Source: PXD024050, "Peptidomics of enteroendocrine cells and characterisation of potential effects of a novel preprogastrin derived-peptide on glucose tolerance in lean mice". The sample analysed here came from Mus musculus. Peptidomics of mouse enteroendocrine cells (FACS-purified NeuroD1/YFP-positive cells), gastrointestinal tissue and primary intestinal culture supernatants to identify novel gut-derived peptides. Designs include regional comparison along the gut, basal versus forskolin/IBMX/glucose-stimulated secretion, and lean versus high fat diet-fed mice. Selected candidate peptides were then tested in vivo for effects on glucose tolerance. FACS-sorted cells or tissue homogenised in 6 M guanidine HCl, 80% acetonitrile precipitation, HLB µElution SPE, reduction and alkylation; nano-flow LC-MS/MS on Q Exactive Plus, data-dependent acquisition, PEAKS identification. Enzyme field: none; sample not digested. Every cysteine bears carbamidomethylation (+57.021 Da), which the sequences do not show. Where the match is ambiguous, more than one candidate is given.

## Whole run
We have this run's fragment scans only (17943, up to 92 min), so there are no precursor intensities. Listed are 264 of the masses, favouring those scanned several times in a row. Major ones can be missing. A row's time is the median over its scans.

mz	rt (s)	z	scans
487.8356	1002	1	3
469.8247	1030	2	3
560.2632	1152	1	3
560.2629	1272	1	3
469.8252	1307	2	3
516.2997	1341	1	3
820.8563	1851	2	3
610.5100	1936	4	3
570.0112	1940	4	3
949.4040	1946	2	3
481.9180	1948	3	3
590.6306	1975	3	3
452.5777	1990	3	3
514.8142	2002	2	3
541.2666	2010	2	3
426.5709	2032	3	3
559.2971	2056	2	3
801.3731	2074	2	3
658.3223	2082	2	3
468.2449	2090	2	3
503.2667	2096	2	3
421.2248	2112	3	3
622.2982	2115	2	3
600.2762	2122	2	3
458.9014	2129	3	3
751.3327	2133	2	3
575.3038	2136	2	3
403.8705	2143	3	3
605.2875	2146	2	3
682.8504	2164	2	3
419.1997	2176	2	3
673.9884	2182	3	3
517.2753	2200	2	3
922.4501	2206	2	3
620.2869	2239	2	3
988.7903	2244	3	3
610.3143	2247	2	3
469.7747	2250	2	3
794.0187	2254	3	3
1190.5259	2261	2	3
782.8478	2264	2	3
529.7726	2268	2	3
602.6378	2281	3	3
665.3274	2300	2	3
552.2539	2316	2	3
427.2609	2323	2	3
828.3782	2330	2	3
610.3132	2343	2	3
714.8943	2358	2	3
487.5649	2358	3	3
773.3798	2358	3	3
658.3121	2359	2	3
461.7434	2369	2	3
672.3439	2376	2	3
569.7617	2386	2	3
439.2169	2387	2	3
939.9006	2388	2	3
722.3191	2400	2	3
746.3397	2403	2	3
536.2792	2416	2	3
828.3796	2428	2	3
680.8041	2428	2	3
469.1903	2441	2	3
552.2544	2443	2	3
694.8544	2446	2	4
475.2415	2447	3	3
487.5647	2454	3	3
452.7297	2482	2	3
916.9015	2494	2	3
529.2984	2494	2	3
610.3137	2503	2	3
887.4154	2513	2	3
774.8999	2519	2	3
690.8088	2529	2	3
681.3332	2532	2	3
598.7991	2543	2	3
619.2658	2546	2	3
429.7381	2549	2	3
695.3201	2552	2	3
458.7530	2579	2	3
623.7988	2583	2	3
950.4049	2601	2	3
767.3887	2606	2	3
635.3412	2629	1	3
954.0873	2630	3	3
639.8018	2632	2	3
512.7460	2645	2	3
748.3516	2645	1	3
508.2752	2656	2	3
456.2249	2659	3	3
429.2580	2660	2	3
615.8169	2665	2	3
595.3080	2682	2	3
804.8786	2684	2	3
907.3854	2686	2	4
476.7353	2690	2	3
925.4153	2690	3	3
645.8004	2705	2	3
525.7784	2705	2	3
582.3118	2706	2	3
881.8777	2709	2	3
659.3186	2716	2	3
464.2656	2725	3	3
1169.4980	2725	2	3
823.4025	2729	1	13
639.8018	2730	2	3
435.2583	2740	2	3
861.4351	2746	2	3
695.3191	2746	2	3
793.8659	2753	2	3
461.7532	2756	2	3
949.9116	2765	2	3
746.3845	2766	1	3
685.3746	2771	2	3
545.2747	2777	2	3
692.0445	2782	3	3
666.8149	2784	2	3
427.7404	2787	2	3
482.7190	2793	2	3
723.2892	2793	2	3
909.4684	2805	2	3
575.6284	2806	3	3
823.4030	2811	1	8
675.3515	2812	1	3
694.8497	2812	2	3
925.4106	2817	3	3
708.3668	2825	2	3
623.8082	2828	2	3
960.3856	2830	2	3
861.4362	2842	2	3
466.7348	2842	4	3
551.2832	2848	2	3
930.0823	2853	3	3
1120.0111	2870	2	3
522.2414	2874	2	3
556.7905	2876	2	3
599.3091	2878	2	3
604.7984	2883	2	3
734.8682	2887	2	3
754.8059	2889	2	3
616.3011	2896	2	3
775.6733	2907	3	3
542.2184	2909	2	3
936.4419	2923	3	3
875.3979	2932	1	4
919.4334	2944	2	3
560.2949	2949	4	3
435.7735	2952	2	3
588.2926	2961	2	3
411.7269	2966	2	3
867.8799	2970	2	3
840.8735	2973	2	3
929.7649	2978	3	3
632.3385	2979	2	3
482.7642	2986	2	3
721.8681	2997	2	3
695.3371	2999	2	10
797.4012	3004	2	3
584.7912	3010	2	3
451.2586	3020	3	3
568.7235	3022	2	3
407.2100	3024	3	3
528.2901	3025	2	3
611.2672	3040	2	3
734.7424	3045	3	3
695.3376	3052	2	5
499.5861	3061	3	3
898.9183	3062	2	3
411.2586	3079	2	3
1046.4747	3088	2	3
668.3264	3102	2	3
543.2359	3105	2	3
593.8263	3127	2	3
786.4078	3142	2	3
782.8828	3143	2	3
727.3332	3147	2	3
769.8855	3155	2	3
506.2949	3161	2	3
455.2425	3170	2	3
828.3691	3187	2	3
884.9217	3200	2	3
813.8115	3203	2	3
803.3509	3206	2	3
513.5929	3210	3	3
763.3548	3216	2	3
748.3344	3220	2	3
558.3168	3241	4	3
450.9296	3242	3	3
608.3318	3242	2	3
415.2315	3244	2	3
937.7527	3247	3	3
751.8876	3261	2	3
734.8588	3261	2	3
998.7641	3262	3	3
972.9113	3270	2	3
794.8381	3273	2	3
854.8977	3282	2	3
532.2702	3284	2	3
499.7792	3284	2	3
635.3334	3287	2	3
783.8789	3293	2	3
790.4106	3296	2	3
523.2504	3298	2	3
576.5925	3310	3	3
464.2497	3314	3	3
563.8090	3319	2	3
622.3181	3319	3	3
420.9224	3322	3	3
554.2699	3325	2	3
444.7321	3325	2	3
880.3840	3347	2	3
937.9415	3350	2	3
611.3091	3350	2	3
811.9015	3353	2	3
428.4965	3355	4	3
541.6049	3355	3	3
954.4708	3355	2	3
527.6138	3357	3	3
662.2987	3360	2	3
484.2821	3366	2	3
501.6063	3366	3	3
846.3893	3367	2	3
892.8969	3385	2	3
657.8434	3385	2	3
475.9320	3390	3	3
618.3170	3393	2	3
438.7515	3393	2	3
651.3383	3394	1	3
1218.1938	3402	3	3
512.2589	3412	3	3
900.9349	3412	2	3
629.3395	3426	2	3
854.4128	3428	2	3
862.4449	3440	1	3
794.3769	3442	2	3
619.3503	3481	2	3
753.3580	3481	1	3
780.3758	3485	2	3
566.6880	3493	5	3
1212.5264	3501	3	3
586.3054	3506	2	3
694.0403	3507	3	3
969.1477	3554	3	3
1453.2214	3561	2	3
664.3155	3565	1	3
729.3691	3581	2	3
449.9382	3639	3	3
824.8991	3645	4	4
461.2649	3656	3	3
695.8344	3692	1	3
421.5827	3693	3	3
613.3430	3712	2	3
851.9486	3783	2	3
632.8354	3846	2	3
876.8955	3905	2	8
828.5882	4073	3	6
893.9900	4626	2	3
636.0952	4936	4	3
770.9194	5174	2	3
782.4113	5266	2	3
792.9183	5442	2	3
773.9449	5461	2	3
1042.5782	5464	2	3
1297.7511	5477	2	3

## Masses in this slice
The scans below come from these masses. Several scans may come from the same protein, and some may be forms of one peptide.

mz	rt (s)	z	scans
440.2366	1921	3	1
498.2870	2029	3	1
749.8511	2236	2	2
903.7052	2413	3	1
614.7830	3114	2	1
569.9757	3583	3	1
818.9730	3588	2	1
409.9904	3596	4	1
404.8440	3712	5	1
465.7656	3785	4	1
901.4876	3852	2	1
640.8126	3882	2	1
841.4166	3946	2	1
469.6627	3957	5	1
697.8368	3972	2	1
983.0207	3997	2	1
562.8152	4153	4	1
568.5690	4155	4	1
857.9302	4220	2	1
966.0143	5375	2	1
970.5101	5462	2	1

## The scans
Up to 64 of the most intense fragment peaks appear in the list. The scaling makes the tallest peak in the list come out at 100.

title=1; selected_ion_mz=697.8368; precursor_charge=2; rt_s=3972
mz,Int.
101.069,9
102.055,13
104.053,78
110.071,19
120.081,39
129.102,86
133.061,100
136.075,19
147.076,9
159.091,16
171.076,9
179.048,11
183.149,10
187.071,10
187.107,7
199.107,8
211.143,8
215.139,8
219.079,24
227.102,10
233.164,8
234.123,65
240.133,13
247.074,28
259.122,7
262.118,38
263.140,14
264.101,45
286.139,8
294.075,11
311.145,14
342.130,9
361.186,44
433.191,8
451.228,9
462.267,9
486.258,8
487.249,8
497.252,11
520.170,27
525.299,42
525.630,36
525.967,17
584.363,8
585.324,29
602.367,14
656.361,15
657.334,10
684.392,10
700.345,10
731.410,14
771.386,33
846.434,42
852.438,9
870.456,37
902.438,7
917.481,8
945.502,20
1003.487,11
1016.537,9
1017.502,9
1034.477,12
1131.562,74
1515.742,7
Best match: NFVKLEDVADMN
Chance of being right: 99%
Identified fragments: 102.055 [immonium E], 104.053 [immonium M], 120.081 [immonium F], 133.061 [y1], 187.071 [internal AD], 234.123 [a2], 247.074 [y2-NH3], 262.118 [b2], 264.101 [y2], 286.139 [internal DVA], 361.186 [b3], 486.258 [internal KLED], 602.367 [b5], 731.410 [b6], 846.434 [b7], 945.502 [b8], 1016.537 [b9], 1034.477 [y9], 1131.562 [b10]

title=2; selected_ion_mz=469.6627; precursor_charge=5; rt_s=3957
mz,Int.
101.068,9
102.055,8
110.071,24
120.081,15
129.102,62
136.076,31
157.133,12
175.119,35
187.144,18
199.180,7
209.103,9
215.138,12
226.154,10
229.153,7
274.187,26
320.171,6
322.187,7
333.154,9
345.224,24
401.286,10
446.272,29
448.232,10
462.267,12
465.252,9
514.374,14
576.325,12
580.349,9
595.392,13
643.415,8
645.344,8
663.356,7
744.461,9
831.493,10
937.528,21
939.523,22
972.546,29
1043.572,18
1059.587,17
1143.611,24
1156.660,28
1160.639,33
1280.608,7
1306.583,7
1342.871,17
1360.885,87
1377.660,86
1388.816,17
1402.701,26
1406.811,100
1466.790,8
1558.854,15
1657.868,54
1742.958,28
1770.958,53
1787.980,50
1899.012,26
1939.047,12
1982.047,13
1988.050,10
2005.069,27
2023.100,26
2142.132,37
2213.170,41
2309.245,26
Best match: LAHYNKRSTITSREIQTAVR
Chance of being right: 99%
Identified fragments: 102.055 [immonium E], 110.071 [immonium H], 136.076 [immonium Y], 157.133 [a2], 175.119 [y1], 274.187 [y2], 322.187 [b3], 345.224 [y3], 446.272 [y4], 1059.587 [y9], 1143.611 [y10-NH3], 1160.639 [y10], 1657.868 [b14], 1742.958 [a15], 1770.958 [b15], 1899.012 [b16], 1982.047 [b17-H2O], 2023.100 [y17], 2142.132 [y18-H2O], 2213.170 [y19-H2O]

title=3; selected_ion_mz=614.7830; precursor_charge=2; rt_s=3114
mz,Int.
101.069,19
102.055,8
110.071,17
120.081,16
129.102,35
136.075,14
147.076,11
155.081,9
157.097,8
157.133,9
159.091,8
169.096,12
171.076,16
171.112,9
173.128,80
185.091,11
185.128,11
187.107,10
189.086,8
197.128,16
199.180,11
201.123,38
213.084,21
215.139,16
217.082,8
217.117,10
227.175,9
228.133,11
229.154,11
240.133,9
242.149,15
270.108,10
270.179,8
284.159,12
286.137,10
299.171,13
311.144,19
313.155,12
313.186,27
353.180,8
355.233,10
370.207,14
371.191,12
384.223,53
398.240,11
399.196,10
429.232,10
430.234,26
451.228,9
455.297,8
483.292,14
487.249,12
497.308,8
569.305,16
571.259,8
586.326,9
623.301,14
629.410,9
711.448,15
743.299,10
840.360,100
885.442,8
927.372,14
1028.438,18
Best match: SITSPGDWTAGH
Chance of being right: 90%
Identified fragments: 110.071 [immonium H], 159.091 [immonium W], 173.128 [a2], 201.123 [b2], 270.108 [internal PGD], 284.159 [b3-H2O], 286.137 [internal TSP], 371.191 [b4-H2O], 571.259 [y5], 743.299 [y7], 840.360 [y8], 1028.438 [y10]

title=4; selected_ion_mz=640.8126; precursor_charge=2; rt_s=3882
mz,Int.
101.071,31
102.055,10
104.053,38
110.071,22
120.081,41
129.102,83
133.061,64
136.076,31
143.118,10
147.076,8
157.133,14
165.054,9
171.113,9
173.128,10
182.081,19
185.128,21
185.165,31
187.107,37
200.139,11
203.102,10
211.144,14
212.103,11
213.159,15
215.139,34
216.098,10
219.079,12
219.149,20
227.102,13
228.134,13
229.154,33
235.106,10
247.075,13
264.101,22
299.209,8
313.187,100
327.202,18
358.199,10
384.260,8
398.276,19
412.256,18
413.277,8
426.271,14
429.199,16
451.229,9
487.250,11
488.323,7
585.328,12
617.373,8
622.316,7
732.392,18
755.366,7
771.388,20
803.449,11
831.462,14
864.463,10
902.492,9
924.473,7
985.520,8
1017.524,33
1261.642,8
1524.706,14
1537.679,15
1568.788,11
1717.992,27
Against scan 1, this peptide measures about 114.05 Da lighter. The peaks in common include scan 1's y1 and y2. Shifted by that mass: that scan's b5 to 488.323 (b4 here), b7 to 732.392 (b6 here), b8 to 831.462 (b7 here), b9 to 902.492 (b8 here), b10 to 1017.524 (b9 here).
Best match: FVKLEDVADMN
Chance of being right: 99%
Identified fragments: 102.055 [immonium E], 104.053 [immonium M], 120.081 [immonium F], 133.061 [y1], 219.149 [a2], 247.075 [y2-NH3], 264.101 [y2], 488.323 [b4], 732.392 [b6], 831.462 [b7], 902.492 [b8], 1017.524 [b9]

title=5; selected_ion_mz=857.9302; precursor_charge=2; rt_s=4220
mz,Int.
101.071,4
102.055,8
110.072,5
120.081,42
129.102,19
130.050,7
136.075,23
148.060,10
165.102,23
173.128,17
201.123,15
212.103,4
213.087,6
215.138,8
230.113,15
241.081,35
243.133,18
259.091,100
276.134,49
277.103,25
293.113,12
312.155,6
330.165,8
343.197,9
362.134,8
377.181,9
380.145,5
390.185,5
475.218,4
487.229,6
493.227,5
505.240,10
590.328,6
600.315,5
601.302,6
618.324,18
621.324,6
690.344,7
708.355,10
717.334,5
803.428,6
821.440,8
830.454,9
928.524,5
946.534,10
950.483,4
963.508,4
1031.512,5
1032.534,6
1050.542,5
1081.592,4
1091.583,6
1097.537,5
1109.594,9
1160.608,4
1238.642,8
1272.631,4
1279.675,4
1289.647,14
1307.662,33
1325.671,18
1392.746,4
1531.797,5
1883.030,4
Best match: FQTQIKSLYESIEE
Chance of being right: 99%
Identified fragments: 101.071 [immonium Q], 102.055 [immonium E], 120.081 [immonium F], 130.050 [y1-H2O], 136.075 [immonium Y], 148.060 [y1], 173.128 [internal SL-CO], 201.123 [internal SL], 212.103 [internal QT-H2O], 215.138 [internal IE-CO], 230.113 [internal QT], 243.133 [internal IE], 259.091 [y2-H2O], 276.134 [b2], 277.103 [y2], 293.113 [internal YE], 312.155 [internal ESI-H2O], 330.165 [internal ESI], 343.197 [internal TQI], 362.134 [internal YES-H2O], 377.181 [b3], 380.145 [internal YES], 390.185 [y3], 487.229 [b4-H2O], 493.227 [internal SLYE], 505.240 [b4], 590.328 [a5], 600.315 [b5-H2O], 601.302 [b5-NH3], 618.324 [b5], 928.524 [b8-H2O], 946.534 [b8], 1091.583 [b9-H2O], 1097.537 [y9], 1109.594 [b9], 1238.642 [b10], 1307.662 [b11-H2O], 1325.671 [b11]

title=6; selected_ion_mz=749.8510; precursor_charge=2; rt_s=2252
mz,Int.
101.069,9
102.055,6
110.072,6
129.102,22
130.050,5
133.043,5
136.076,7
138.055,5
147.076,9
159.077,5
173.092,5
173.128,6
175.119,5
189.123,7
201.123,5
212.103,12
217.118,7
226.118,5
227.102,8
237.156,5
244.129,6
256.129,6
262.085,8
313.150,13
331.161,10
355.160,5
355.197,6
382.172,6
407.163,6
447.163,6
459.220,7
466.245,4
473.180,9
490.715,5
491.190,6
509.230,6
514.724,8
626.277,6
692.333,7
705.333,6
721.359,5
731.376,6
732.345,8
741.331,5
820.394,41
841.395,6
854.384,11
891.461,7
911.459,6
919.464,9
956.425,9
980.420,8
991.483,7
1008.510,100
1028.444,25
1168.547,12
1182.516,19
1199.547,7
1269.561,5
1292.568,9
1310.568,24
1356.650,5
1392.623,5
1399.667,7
Best match: ASATCPPRDPEQVA
Chance of being right: 99%
Identified fragments: 102.055 [immonium E], 133.043 [immonium C(cam)], 159.077 [b2], 173.092 [internal AT], 189.123 [y2], 212.103 [b3-H2O], 227.102 [internal PE], 262.085 [internal TC], 313.150 [b4-H2O], 331.161 [b4], 355.160 [internal PEQ], 473.180 [b5-H2O], 491.190 [b5], 692.333 [internal PPRDPE], 705.333 [b13++], 741.331 [parent-NH3++], 841.395 [b8], 911.459 [y8], 956.425 [b9], 991.483 [y9-NH3], 1008.510 [y9], 1168.547 [y10], 1182.516 [b11], 1292.568 [b12-H2O], 1310.568 [b12], 1392.623 [b13-NH3]

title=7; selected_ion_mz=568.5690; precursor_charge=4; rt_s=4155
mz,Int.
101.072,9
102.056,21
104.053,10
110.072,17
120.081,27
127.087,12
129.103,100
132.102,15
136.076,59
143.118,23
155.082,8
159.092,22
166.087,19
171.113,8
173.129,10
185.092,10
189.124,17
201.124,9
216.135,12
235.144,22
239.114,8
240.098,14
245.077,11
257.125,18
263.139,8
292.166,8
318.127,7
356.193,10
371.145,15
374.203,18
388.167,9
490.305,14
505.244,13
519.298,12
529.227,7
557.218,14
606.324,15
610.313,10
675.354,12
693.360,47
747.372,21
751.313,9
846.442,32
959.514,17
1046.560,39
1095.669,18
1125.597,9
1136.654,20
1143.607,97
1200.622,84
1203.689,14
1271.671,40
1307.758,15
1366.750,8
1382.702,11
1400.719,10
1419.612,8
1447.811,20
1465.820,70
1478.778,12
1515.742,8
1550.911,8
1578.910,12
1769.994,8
Best match: VYKVLKQVHPDTGISSKAMGI
Chance of being right: 99%
Identified fragments: 101.072 [immonium Q], 104.053 [immonium M], 110.072 [immonium H], 132.102 [y1], 136.076 [immonium Y], 171.113 [y2-H2O], 189.124 [y2], 235.144 [a2], 263.139 [b2], 374.203 [b3-NH3], 490.305 [b4], 519.298 [y5], 606.324 [y6], 675.354 [y7-H2O], 693.360 [y7], 846.442 [y9-NH3], 1095.669 [b9], 1307.758 [b11], 1447.811 [b13-H2O], 1465.820 [b13], 1550.911 [a14], 1578.910 [b14]
Further peaks fit a co-eluting peptide: QQMWISKQEYDEAGPSIVHRKCF, 5+, precursor 568.28. Ions: 166.087 [y1], 257.125 [b2], 388.167 [b3], 610.313 [y4], 747.372 [y5], 1046.560 [y8], 1143.607 [y9], 1271.671 [y11], 1400.719 [y12], 1515.742 [y13]

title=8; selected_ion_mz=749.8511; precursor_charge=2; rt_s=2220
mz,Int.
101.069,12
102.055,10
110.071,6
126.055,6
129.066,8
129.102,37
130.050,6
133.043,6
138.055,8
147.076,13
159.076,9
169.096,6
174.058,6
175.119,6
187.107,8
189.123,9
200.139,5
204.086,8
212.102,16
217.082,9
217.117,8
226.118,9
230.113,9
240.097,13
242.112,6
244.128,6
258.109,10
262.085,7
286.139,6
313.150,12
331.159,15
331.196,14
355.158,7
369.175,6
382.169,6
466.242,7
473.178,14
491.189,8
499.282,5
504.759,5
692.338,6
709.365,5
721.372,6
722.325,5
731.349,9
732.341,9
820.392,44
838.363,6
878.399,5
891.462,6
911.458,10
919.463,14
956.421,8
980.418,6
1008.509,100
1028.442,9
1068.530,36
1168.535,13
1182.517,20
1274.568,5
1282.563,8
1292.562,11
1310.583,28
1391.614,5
The same precursor as scan 6. Recurring here: scan 6's b5, b9, b11, b12, y2, y8, y9 and y10.
Best match: ASATCPPRDPEQVA
Chance of being right: 99%
Identified fragments: 101.069 [immonium Q], 102.055 [immonium E], 133.043 [immonium C(cam)], 159.076 [b2], 189.123 [y2], 212.102 [b3-H2O], 230.113 [b3], 313.150 [b4-H2O], 331.159 [b4], 355.158 [internal PEQ], 466.242 [internal PPRD], 473.178 [b5-H2O], 491.189 [b5], 504.759 [y9++], 692.338 [internal PPRDPE], 911.458 [y8], 956.421 [b9], 1008.509 [y9], 1168.535 [y10], 1182.517 [b11], 1292.562 [b12-H2O], 1310.583 [b12], 1391.614 [b13-H2O]

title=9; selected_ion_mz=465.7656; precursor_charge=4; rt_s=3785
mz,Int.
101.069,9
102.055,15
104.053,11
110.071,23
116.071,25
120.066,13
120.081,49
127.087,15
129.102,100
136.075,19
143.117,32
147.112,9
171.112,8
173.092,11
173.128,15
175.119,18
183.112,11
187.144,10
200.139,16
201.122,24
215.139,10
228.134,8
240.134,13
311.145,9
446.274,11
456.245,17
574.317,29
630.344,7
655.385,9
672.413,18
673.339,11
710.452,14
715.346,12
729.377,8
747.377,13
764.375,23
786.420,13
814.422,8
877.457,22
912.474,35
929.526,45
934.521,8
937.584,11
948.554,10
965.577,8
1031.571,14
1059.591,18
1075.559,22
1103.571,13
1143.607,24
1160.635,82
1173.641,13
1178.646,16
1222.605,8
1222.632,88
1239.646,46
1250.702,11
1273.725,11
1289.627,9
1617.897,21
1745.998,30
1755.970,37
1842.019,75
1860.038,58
Against scan 2, the neutral mass is about 484.24 Da lighter. The peaks in common include scan 2's y1, y4, y9 and y10. Moved by the same mass: that scan's b14 to 1173.641 (b10 here).
Best match: NKRSTITSREIQTAVR
Chance of being right: 99%
Identified fragments: 102.055 [immonium E], 175.119 [y1], 446.274 [y4], 1059.591 [y9], 1143.607 [y10-NH3], 1160.635 [y10], 1173.641 [b10], 1273.725 [y11], 1617.897 [y14], 1745.998 [y15], 1860.038 [parent]

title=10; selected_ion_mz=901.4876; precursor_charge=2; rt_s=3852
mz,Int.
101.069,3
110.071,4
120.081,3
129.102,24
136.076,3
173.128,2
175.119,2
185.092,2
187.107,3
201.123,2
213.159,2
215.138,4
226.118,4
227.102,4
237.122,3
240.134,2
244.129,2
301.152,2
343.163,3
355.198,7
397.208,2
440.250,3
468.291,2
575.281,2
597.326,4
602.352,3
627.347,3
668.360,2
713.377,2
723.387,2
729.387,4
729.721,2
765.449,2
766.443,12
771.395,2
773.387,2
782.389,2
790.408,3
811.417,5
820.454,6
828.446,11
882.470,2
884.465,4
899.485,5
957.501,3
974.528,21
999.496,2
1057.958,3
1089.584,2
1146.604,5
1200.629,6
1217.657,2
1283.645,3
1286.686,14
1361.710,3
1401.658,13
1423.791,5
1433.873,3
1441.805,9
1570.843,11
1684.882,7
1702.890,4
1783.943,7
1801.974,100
Best match: KLAQGEYIAPEKIENV
Chance of being right: 99%
Identified fragments: 101.069 [immonium Q], 136.076 [immonium Y], 343.163 [y3-H2O], 355.198 [internal PEK], 597.326 [internal PEKIE], 602.352 [y5], 627.347 [b6], 713.377 [y6-H2O], 773.387 [b7-NH3], 790.408 [b7], 811.417 [y7-NH3], 828.446 [y7], 899.485 [y8], 957.501 [b9-NH3], 974.528 [b9], 1200.629 [b11], 1361.710 [y12], 1423.791 [b13-H2O], 1441.805 [b13], 1570.843 [b14], 1684.882 [b15], 1801.974 [parent]

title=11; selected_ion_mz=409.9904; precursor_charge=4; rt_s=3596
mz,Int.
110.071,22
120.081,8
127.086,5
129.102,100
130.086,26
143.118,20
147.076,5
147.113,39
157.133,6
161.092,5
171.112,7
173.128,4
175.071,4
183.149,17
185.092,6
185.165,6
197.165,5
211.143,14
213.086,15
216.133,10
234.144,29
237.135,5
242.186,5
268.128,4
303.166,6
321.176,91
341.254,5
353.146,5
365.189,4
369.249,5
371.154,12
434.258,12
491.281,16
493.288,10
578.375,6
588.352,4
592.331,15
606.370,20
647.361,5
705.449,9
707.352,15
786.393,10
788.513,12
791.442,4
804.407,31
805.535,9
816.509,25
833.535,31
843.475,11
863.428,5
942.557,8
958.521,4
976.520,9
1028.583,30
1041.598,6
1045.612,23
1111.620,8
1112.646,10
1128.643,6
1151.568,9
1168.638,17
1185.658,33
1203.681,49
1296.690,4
Best match: KVLKQVHPDTGISSK
Chance of being right: 99%
Identified fragments: 110.071 [immonium H], 129.102 [y1-H2O], 130.086 [y1-NH3], 143.118 [internal GI-CO], 147.076 [internal SS-CO], 147.113 [y1], 161.092 [y3++], 171.112 [internal GI], 175.071 [internal SS], 185.092 [internal PD-CO], 211.143 [b2-NH3], 213.086 [internal PD], 216.133 [y2-H2O], 234.144 [y2], 237.135 [internal VH], 242.186 [internal LK], 303.166 [y3-H2O], 321.176 [y3], 341.254 [b3], 371.154 [internal PDTG], 434.258 [y4], 491.281 [y5], 493.288 [internal KQVH], 592.331 [y6], 707.352 [y7], 786.393 [y8-H2O], 804.407 [y8], 805.535 [a7], 816.509 [b7-NH3], 833.535 [b7], 1028.583 [b9-NH3], 1045.612 [b9], 1128.643 [b10-H2O], 1151.568 [y11-NH3], 1203.681 [b11], 1296.690 [y12]

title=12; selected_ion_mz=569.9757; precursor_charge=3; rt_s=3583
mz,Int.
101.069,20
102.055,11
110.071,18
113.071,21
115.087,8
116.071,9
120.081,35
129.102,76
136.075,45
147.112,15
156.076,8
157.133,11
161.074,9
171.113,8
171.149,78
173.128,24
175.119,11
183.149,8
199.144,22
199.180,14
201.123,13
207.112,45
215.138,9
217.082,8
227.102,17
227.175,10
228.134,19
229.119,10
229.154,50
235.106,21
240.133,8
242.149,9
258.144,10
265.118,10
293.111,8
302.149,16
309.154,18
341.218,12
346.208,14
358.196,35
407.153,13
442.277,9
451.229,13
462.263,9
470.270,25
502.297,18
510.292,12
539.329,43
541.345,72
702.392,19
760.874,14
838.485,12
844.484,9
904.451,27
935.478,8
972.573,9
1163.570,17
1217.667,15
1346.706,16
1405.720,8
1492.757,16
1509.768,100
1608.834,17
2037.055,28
Best match: VVYENMKQTLGVAQK
Chance of being right: 99%
Identified fragments: 101.069 [immonium Q], 102.055 [immonium E], 129.102 [y1-H2O], 136.075 [immonium Y], 147.112 [y1], 171.149 [a2], 199.144 [b2], 228.134 [internal GVA], 258.144 [y2-NH3], 341.218 [internal LGVA], 346.208 [y3], 407.153 [internal YEN], 502.297 [y5], 844.484 [y8], 972.573 [y9], 1217.667 [y11], 1346.706 [y12], 1509.768 [y13], 1608.834 [y14]

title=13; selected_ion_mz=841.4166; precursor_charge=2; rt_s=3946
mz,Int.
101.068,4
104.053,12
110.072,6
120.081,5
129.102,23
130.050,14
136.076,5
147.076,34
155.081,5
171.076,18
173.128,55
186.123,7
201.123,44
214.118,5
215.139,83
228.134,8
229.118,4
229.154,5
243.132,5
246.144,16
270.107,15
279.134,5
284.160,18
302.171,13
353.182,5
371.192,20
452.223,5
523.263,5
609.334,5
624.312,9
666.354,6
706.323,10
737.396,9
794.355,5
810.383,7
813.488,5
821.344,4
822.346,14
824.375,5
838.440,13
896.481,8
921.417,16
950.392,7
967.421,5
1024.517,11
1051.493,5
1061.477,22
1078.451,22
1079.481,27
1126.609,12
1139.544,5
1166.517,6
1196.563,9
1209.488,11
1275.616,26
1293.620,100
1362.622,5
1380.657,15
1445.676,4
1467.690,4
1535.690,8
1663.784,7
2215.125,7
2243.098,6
Compared with scan 3, this peptide measures about 453.27 Da heavier. Shared peaks include scan 3's b2. Shifted by that mass: scan 3's y5 to 1024.517 (y10 here), y7 to 1196.563 (y12 here), y8 to 1293.620 (y13 here).
Best match: SITSPGDWTAGHVGTPV
Chance of being right: 99%
Identified fragments: 110.072 [immonium H], 155.081 [internal PG], 173.128 [a2], 201.123 [b2], 215.139 [y2], 270.107 [internal PGD], 284.160 [b3-H2O], 302.171 [b3], 371.192 [b4-H2O], 609.334 [y6], 666.354 [y7], 737.396 [y8], 838.440 [y9], 1024.517 [y10], 1139.544 [y11], 1196.563 [y12], 1275.616 [y13-H2O], 1293.620 [y13], 1380.657 [y14], 1467.690 [b15]

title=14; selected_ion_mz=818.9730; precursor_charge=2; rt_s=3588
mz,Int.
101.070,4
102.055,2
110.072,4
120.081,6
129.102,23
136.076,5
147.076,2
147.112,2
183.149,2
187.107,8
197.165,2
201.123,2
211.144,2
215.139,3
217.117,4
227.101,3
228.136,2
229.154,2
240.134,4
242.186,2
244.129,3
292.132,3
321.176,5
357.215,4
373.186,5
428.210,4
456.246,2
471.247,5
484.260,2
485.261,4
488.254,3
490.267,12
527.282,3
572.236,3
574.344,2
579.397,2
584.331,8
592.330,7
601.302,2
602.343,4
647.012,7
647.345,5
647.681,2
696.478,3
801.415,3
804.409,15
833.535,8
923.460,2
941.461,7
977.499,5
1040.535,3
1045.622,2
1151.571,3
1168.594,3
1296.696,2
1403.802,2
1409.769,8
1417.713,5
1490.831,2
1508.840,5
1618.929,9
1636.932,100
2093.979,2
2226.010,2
Same neutral mass as scan 11, in a different charge state and at about the same time. The peaks in common include that scan's b7, b9, y1, y3, y6, y8 and y12.
Best match: KVLKQVHPDTGISSK
Chance of being right: 99%
Identified fragments: 101.070 [immonium Q], 110.072 [immonium H], 129.102 [y1-H2O], 147.112 [y1], 211.144 [b2-NH3], 217.117 [y2-NH3], 321.176 [y3], 579.397 [b5-H2O], 592.330 [y6], 602.343 [b11++], 696.478 [b6], 804.409 [y8], 833.535 [b7], 923.460 [y9-H2O], 941.461 [y9], 1040.535 [y10], 1045.622 [b9], 1151.571 [y11-NH3], 1168.594 [y11], 1296.696 [y12], 1403.802 [b13], 1409.769 [y13], 1490.831 [b14], 1508.840 [y14], 1636.932 [parent]

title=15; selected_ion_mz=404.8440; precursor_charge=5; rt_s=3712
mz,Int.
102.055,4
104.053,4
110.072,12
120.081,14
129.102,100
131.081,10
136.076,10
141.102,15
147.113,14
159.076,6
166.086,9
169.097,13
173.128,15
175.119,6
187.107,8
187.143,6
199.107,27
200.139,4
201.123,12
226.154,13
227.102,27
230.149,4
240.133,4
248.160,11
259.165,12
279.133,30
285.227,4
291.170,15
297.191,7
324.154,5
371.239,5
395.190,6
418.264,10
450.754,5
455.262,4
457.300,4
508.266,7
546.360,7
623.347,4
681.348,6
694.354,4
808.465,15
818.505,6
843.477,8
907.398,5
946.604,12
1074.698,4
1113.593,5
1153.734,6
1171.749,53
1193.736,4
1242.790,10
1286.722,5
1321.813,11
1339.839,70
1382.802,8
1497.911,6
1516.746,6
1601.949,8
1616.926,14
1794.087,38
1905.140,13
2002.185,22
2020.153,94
Best match: PEPAKSAPAPKKGSKKAVTK
Chance of being right: 99%
Identified fragments: 102.055 [immonium E], 129.102 [y1-H2O], 147.113 [y1], 199.107 [a2], 201.123 [y4-NH3++], 227.102 [b2], 230.149 [y2-H2O], 240.133 [internal APA], 248.160 [y2], 297.191 [internal PAK], 324.154 [b3], 395.190 [b4], 418.264 [y4], 455.262 [internal PAKSA], 546.360 [y5], 681.348 [b7], 818.505 [y8], 946.604 [y9], 1074.698 [y10], 1153.734 [y11-H2O], 1171.749 [y11], 1242.790 [y12], 1321.813 [y13-H2O], 1339.839 [y13], 1497.911 [y15], 1794.087 [y18], 1905.140 [y19-H2O]

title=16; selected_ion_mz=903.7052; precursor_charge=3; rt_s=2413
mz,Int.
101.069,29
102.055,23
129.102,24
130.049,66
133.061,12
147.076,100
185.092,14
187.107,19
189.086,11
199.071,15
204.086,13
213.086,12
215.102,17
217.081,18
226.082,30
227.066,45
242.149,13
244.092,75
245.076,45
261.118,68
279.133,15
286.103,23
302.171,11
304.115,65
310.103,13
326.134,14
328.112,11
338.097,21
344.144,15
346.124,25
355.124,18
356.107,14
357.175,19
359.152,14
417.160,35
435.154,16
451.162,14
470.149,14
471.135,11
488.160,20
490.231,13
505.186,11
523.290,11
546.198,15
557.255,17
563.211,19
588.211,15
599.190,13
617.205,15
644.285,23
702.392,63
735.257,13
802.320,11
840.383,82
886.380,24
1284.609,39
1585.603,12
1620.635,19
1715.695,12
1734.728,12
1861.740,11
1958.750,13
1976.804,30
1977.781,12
Best match: TSDMQGDGEEQNKEALQDVEDENQ
Chance of being right: 90%
Identified fragments: 101.069 [immonium Q], 102.055 [immonium E], 130.049 [y1-NH3], 147.076 [y1], 189.086 [b2], 244.092 [y2-NH3], 261.118 [y2], 286.103 [b3-H2O], 304.115 [b3], 326.134 [internal DVE-H2O], 344.144 [internal DVE], 357.175 [internal LQD], 435.154 [b4], 488.160 [y4-NH3], 505.186 [y4], 563.211 [b5], 617.205 [y5-NH3], 735.257 [b7], 886.380 [y15-NH3++], 1620.635 [b15], 1715.695 [b16-H2O], 1976.804 [b18]

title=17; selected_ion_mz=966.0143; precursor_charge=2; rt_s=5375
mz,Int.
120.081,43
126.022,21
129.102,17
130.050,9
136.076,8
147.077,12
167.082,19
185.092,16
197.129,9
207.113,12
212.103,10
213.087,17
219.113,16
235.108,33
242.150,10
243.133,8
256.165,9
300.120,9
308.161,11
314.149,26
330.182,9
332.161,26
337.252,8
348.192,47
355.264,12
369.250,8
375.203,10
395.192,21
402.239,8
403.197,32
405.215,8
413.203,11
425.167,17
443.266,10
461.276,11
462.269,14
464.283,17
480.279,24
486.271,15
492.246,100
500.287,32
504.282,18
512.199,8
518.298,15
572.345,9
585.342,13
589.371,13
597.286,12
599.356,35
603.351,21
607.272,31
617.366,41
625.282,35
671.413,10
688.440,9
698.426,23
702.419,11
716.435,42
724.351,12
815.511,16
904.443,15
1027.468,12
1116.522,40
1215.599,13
Best match: SFLIGVVVPDPDSLPSFAA
Chance of being right: 99%
Identified fragments: 120.081 [immonium F], 167.082 [internal PS-H2O], 185.092 [internal PS], 197.129 [internal VP], 207.113 [a2], 213.087 [internal PD], 219.113 [internal FA], 235.108 [b2], 256.165 [internal GVV], 300.120 [internal PDS], 308.161 [y3], 314.149 [internal PSF-H2O], 330.182 [b3-H2O], 332.161 [internal PSF], 348.192 [b3], 369.250 [internal IGVV], 395.192 [y4], 403.197 [internal PSFA], 413.203 [internal PDSL], 425.167 [internal PDPD], 443.266 [b4-H2O], 461.276 [b4], 492.246 [y5], 500.287 [b5-H2O], 512.199 [internal PDPDS], 518.298 [b5], 589.371 [a6], 597.286 [internal PDSLPS], 599.356 [b6-H2O], 617.366 [b6], 625.282 [internal PDPDSL], 688.440 [a7], 698.426 [b7-H2O], 716.435 [b7], 904.443 [y9], 1116.522 [y11], 1215.599 [y12]

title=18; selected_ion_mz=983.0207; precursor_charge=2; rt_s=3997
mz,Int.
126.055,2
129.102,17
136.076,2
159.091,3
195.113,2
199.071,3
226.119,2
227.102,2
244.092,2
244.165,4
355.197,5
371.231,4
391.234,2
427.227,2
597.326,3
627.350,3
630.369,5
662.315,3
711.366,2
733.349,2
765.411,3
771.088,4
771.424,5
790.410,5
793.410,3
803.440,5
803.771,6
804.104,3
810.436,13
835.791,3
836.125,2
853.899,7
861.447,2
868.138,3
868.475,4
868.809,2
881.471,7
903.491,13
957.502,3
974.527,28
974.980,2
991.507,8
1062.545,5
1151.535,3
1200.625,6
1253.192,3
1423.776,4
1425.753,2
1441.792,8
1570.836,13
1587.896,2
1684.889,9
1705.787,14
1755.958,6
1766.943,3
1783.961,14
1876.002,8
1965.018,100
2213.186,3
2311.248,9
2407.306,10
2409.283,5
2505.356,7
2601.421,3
Against scan 10, the neutral mass is about 163.07 Da heavier. Recurring here: that scan's b6, b7, b9, b11, b13, b14 and b15. Moved by the same mass: that scan's y5 to 765.411 (y6 here), y7 to 991.507 (y8 here), y8 to 1062.545 (y9 here).
Best match: KLAQGEYIAPEKIENVY
Chance of being right: 99%
Identified fragments: 136.076 [immonium Y], 355.197 [internal PEK], 371.231 [internal EKI], 597.326 [internal PEKIE], 627.350 [b6], 711.366 [internal PEKIEN], 765.411 [y6], 790.410 [b7], 903.491 [b8], 957.502 [b9-NH3], 974.527 [b9], 991.507 [y8], 1062.545 [y9], 1200.625 [b11], 1423.776 [b13-H2O], 1441.792 [b13], 1570.836 [b14], 1684.889 [b15], 1755.958 [a16], 1766.943 [b16-NH3], 1783.961 [b16], 1965.018 [parent]

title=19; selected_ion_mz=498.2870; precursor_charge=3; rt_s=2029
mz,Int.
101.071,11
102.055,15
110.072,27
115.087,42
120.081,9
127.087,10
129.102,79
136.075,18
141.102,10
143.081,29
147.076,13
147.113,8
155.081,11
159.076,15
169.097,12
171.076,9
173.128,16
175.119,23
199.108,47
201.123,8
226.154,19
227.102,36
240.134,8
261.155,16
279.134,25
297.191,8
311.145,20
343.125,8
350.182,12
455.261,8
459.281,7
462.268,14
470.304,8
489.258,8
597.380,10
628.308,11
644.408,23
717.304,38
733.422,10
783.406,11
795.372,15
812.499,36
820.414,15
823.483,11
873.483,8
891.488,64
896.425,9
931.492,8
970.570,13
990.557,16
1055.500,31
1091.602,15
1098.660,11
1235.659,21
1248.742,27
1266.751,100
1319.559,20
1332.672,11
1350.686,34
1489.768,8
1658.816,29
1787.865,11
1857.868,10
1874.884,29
Compared with scan 15, the neutral mass is about 527.34 Da lighter. Recurring here: scan 15's b2 and y1. Shifted by that mass: scan 15's y11 to 644.408 (y6 here), y13 to 812.499 (y8 here), y15 to 970.570 (y10 here), y18 to 1266.751 (y13 here).
Best match: PEPAKSAPAPKKGSK
Chance of being right: 90%
Identified fragments: 102.055 [immonium E], 129.102 [y1-H2O], 147.113 [y1], 199.108 [a2], 227.102 [b2], 240.134 [internal APA], 297.191 [internal PAK], 455.261 [internal PAKSA], 644.408 [y6], 812.499 [y8], 970.570 [y10], 1098.660 [y11], 1248.742 [y13-H2O], 1266.751 [y13]

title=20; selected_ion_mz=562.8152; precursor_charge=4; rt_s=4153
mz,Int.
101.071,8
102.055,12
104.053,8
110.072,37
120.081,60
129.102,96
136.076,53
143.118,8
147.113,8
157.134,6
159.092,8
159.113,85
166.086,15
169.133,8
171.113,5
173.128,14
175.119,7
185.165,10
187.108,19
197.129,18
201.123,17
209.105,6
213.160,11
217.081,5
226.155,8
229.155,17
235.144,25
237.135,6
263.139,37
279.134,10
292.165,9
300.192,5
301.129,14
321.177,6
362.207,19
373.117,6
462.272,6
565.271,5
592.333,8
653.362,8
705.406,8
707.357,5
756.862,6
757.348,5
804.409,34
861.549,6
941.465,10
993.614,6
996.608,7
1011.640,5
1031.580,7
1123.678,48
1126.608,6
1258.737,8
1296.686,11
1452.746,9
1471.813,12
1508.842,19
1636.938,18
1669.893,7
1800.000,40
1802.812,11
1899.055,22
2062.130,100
Compared with scan 11, this peptide measures about 611.30 Da heavier. Recurring here: that scan's y1, y3, y6, y7, y8 and y12.
Best match: SVYVYKVLKQVHPDTGISSK
Chance of being right: 99%
Identified fragments: 101.071 [immonium Q], 110.072 [immonium H], 129.102 [y1-H2O], 136.076 [immonium Y], 143.118 [internal GI-CO], 147.113 [y1], 159.113 [a2], 171.113 [internal GI], 173.128 [internal IS-CO], 185.165 [internal VL-CO], 187.108 [b2], 201.123 [internal IS], 213.160 [internal VL], 217.081 [internal DT], 235.144 [internal VY-CO], 237.135 [internal VH], 263.139 [internal VY], 292.165 [internal YK], 321.177 [y3], 362.207 [internal VYV], 592.333 [y6], 707.357 [y7], 804.409 [y8], 941.465 [y9], 1296.686 [y12], 1508.842 [y14], 1636.938 [y15], 1800.000 [y16], 1899.055 [y17], 2062.130 [y18]

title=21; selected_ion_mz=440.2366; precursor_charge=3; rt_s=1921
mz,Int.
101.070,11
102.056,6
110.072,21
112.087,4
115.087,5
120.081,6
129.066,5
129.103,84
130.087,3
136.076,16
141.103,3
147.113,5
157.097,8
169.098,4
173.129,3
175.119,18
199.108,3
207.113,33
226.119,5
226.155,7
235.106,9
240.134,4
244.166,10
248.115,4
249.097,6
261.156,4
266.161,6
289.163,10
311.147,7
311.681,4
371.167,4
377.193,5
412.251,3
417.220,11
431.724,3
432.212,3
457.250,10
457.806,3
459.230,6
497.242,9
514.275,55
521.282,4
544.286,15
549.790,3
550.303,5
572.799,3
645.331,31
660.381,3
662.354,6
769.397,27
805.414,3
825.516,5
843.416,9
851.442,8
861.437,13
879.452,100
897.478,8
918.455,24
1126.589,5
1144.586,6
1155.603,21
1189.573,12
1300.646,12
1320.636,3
Best match: GVQHKPSAPQGGR
Chance of being right: 99%
Identified fragments: 101.070 [immonium Q], 110.072 [immonium H], 112.087 [immonium R-NH3], 129.103 [a2], 157.097 [b2], 175.119 [y1], 289.163 [y3], 417.220 [y4], 497.242 [y5-NH3], 514.275 [y5], 544.286 [b11++], 572.799 [b12++], 769.397 [y8], 1144.586 [b12]

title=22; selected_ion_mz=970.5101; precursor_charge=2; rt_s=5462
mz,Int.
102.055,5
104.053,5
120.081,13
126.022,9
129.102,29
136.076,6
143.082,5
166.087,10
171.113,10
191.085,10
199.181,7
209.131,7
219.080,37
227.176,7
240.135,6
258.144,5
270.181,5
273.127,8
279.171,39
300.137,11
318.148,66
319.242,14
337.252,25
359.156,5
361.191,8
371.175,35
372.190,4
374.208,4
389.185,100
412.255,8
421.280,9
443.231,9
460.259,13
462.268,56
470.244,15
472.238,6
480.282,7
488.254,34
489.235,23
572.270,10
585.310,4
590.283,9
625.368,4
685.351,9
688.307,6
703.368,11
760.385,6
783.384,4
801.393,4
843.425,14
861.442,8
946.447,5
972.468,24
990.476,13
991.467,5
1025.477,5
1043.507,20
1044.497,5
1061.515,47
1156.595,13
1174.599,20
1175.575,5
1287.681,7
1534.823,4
Best match: SMVAVPLYDTLGTEAIIF
Chance of being right: 90%
Identified fragments: 102.055 [immonium E], 104.053 [immonium M], 120.081 [immonium F], 136.076 [immonium Y], 166.087 [y1], 171.113 [internal VA], 191.085 [a2], 199.181 [internal II-CO], 219.080 [b2], 227.176 [internal II], 270.181 [internal VAV], 279.171 [y2], 300.137 [b3-H2O], 318.148 [b3], 359.156 [internal GTEA], 361.191 [a4], 371.175 [b4-H2O], 374.208 [internal PLY], 389.185 [b4], 460.259 [a5], 470.244 [b5-H2O], 488.254 [b5], 489.235 [internal PLYD], 585.310 [b6], 590.283 [internal PLYDT], 703.368 [internal PLYDTL]

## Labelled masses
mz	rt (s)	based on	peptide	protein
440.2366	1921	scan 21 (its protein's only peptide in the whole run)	GVQHKPSAPQGGR	Rab14 (rests on one peptide)
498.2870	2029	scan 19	PEPAKSAPAPKKGSK	H2bc4 (or a close relative)
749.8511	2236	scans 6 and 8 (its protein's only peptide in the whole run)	ASATCPPRDPEQVA	Uso1 (rests on one peptide)
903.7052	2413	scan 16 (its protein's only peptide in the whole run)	TSDMQGDGEEQNKEALQDVEDENQ	Ywhae (rests on one peptide)
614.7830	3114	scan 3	SITSPGDWTAGH	Acsl5
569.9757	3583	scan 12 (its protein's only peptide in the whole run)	VVYENMKQTLGVAQK	Slc25a24 (rests on one peptide)
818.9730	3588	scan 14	KVLKQVHPDTGISSK	H2bc4 (or a close relative)
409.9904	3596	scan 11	KVLKQVHPDTGISSK	H2bc4 (or a close relative)
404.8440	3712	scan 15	PEPAKSAPAPKKGSKKAVTK	H2bc4 (or a close relative)
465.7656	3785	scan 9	NKRSTITSREIQTAVR	H2bc4 (or a close relative)
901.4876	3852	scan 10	KLAQGEYIAPEKIENV	Acsl5
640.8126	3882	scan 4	FVKLEDVADMN	Acsl5
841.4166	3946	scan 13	SITSPGDWTAGHVGTPV	Acsl5
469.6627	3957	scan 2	LAHYNKRSTITSREIQTAVR	H2bc4 (or a close relative)
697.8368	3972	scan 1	NFVKLEDVADMN	Acsl5
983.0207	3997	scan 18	KLAQGEYIAPEKIENVY	Acsl5
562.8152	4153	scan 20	SVYVYKVLKQVHPDTGISSK	H2bc4 (or a close relative)
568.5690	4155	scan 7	VYKVLKQVHPDTGISSKAMGI	H2bc4 (or a close relative)
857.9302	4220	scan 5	FQTQIKSLYESIEE	Acsl5
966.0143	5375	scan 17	SFLIGVVVPDPDSLPSFAA	Acsl5
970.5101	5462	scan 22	SMVAVPLYDTLGTEAIIF	Acsl5

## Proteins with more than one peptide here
- Scans 1, 3, 4, 5, 10, 13, 17, 18 and 22: 9 peptides of Long-chain-fatty-acid--CoA ligase 5 (Acsl5, Q8JZR0). These scans cover residues 156-173, 453-469, 472-483, 546-562, 580-598 and 670-683 of its 683 residues.
- Scans 2, 7, 9, 11, 14, 15, 19 and 20: 7 peptides of Histone H2B type 1-C/E/G (H2bc4, Q6ZWY9). These scans cover residues 2-21, 39-62 and 81-100 of its 126 residues. Each could also come from a close relative.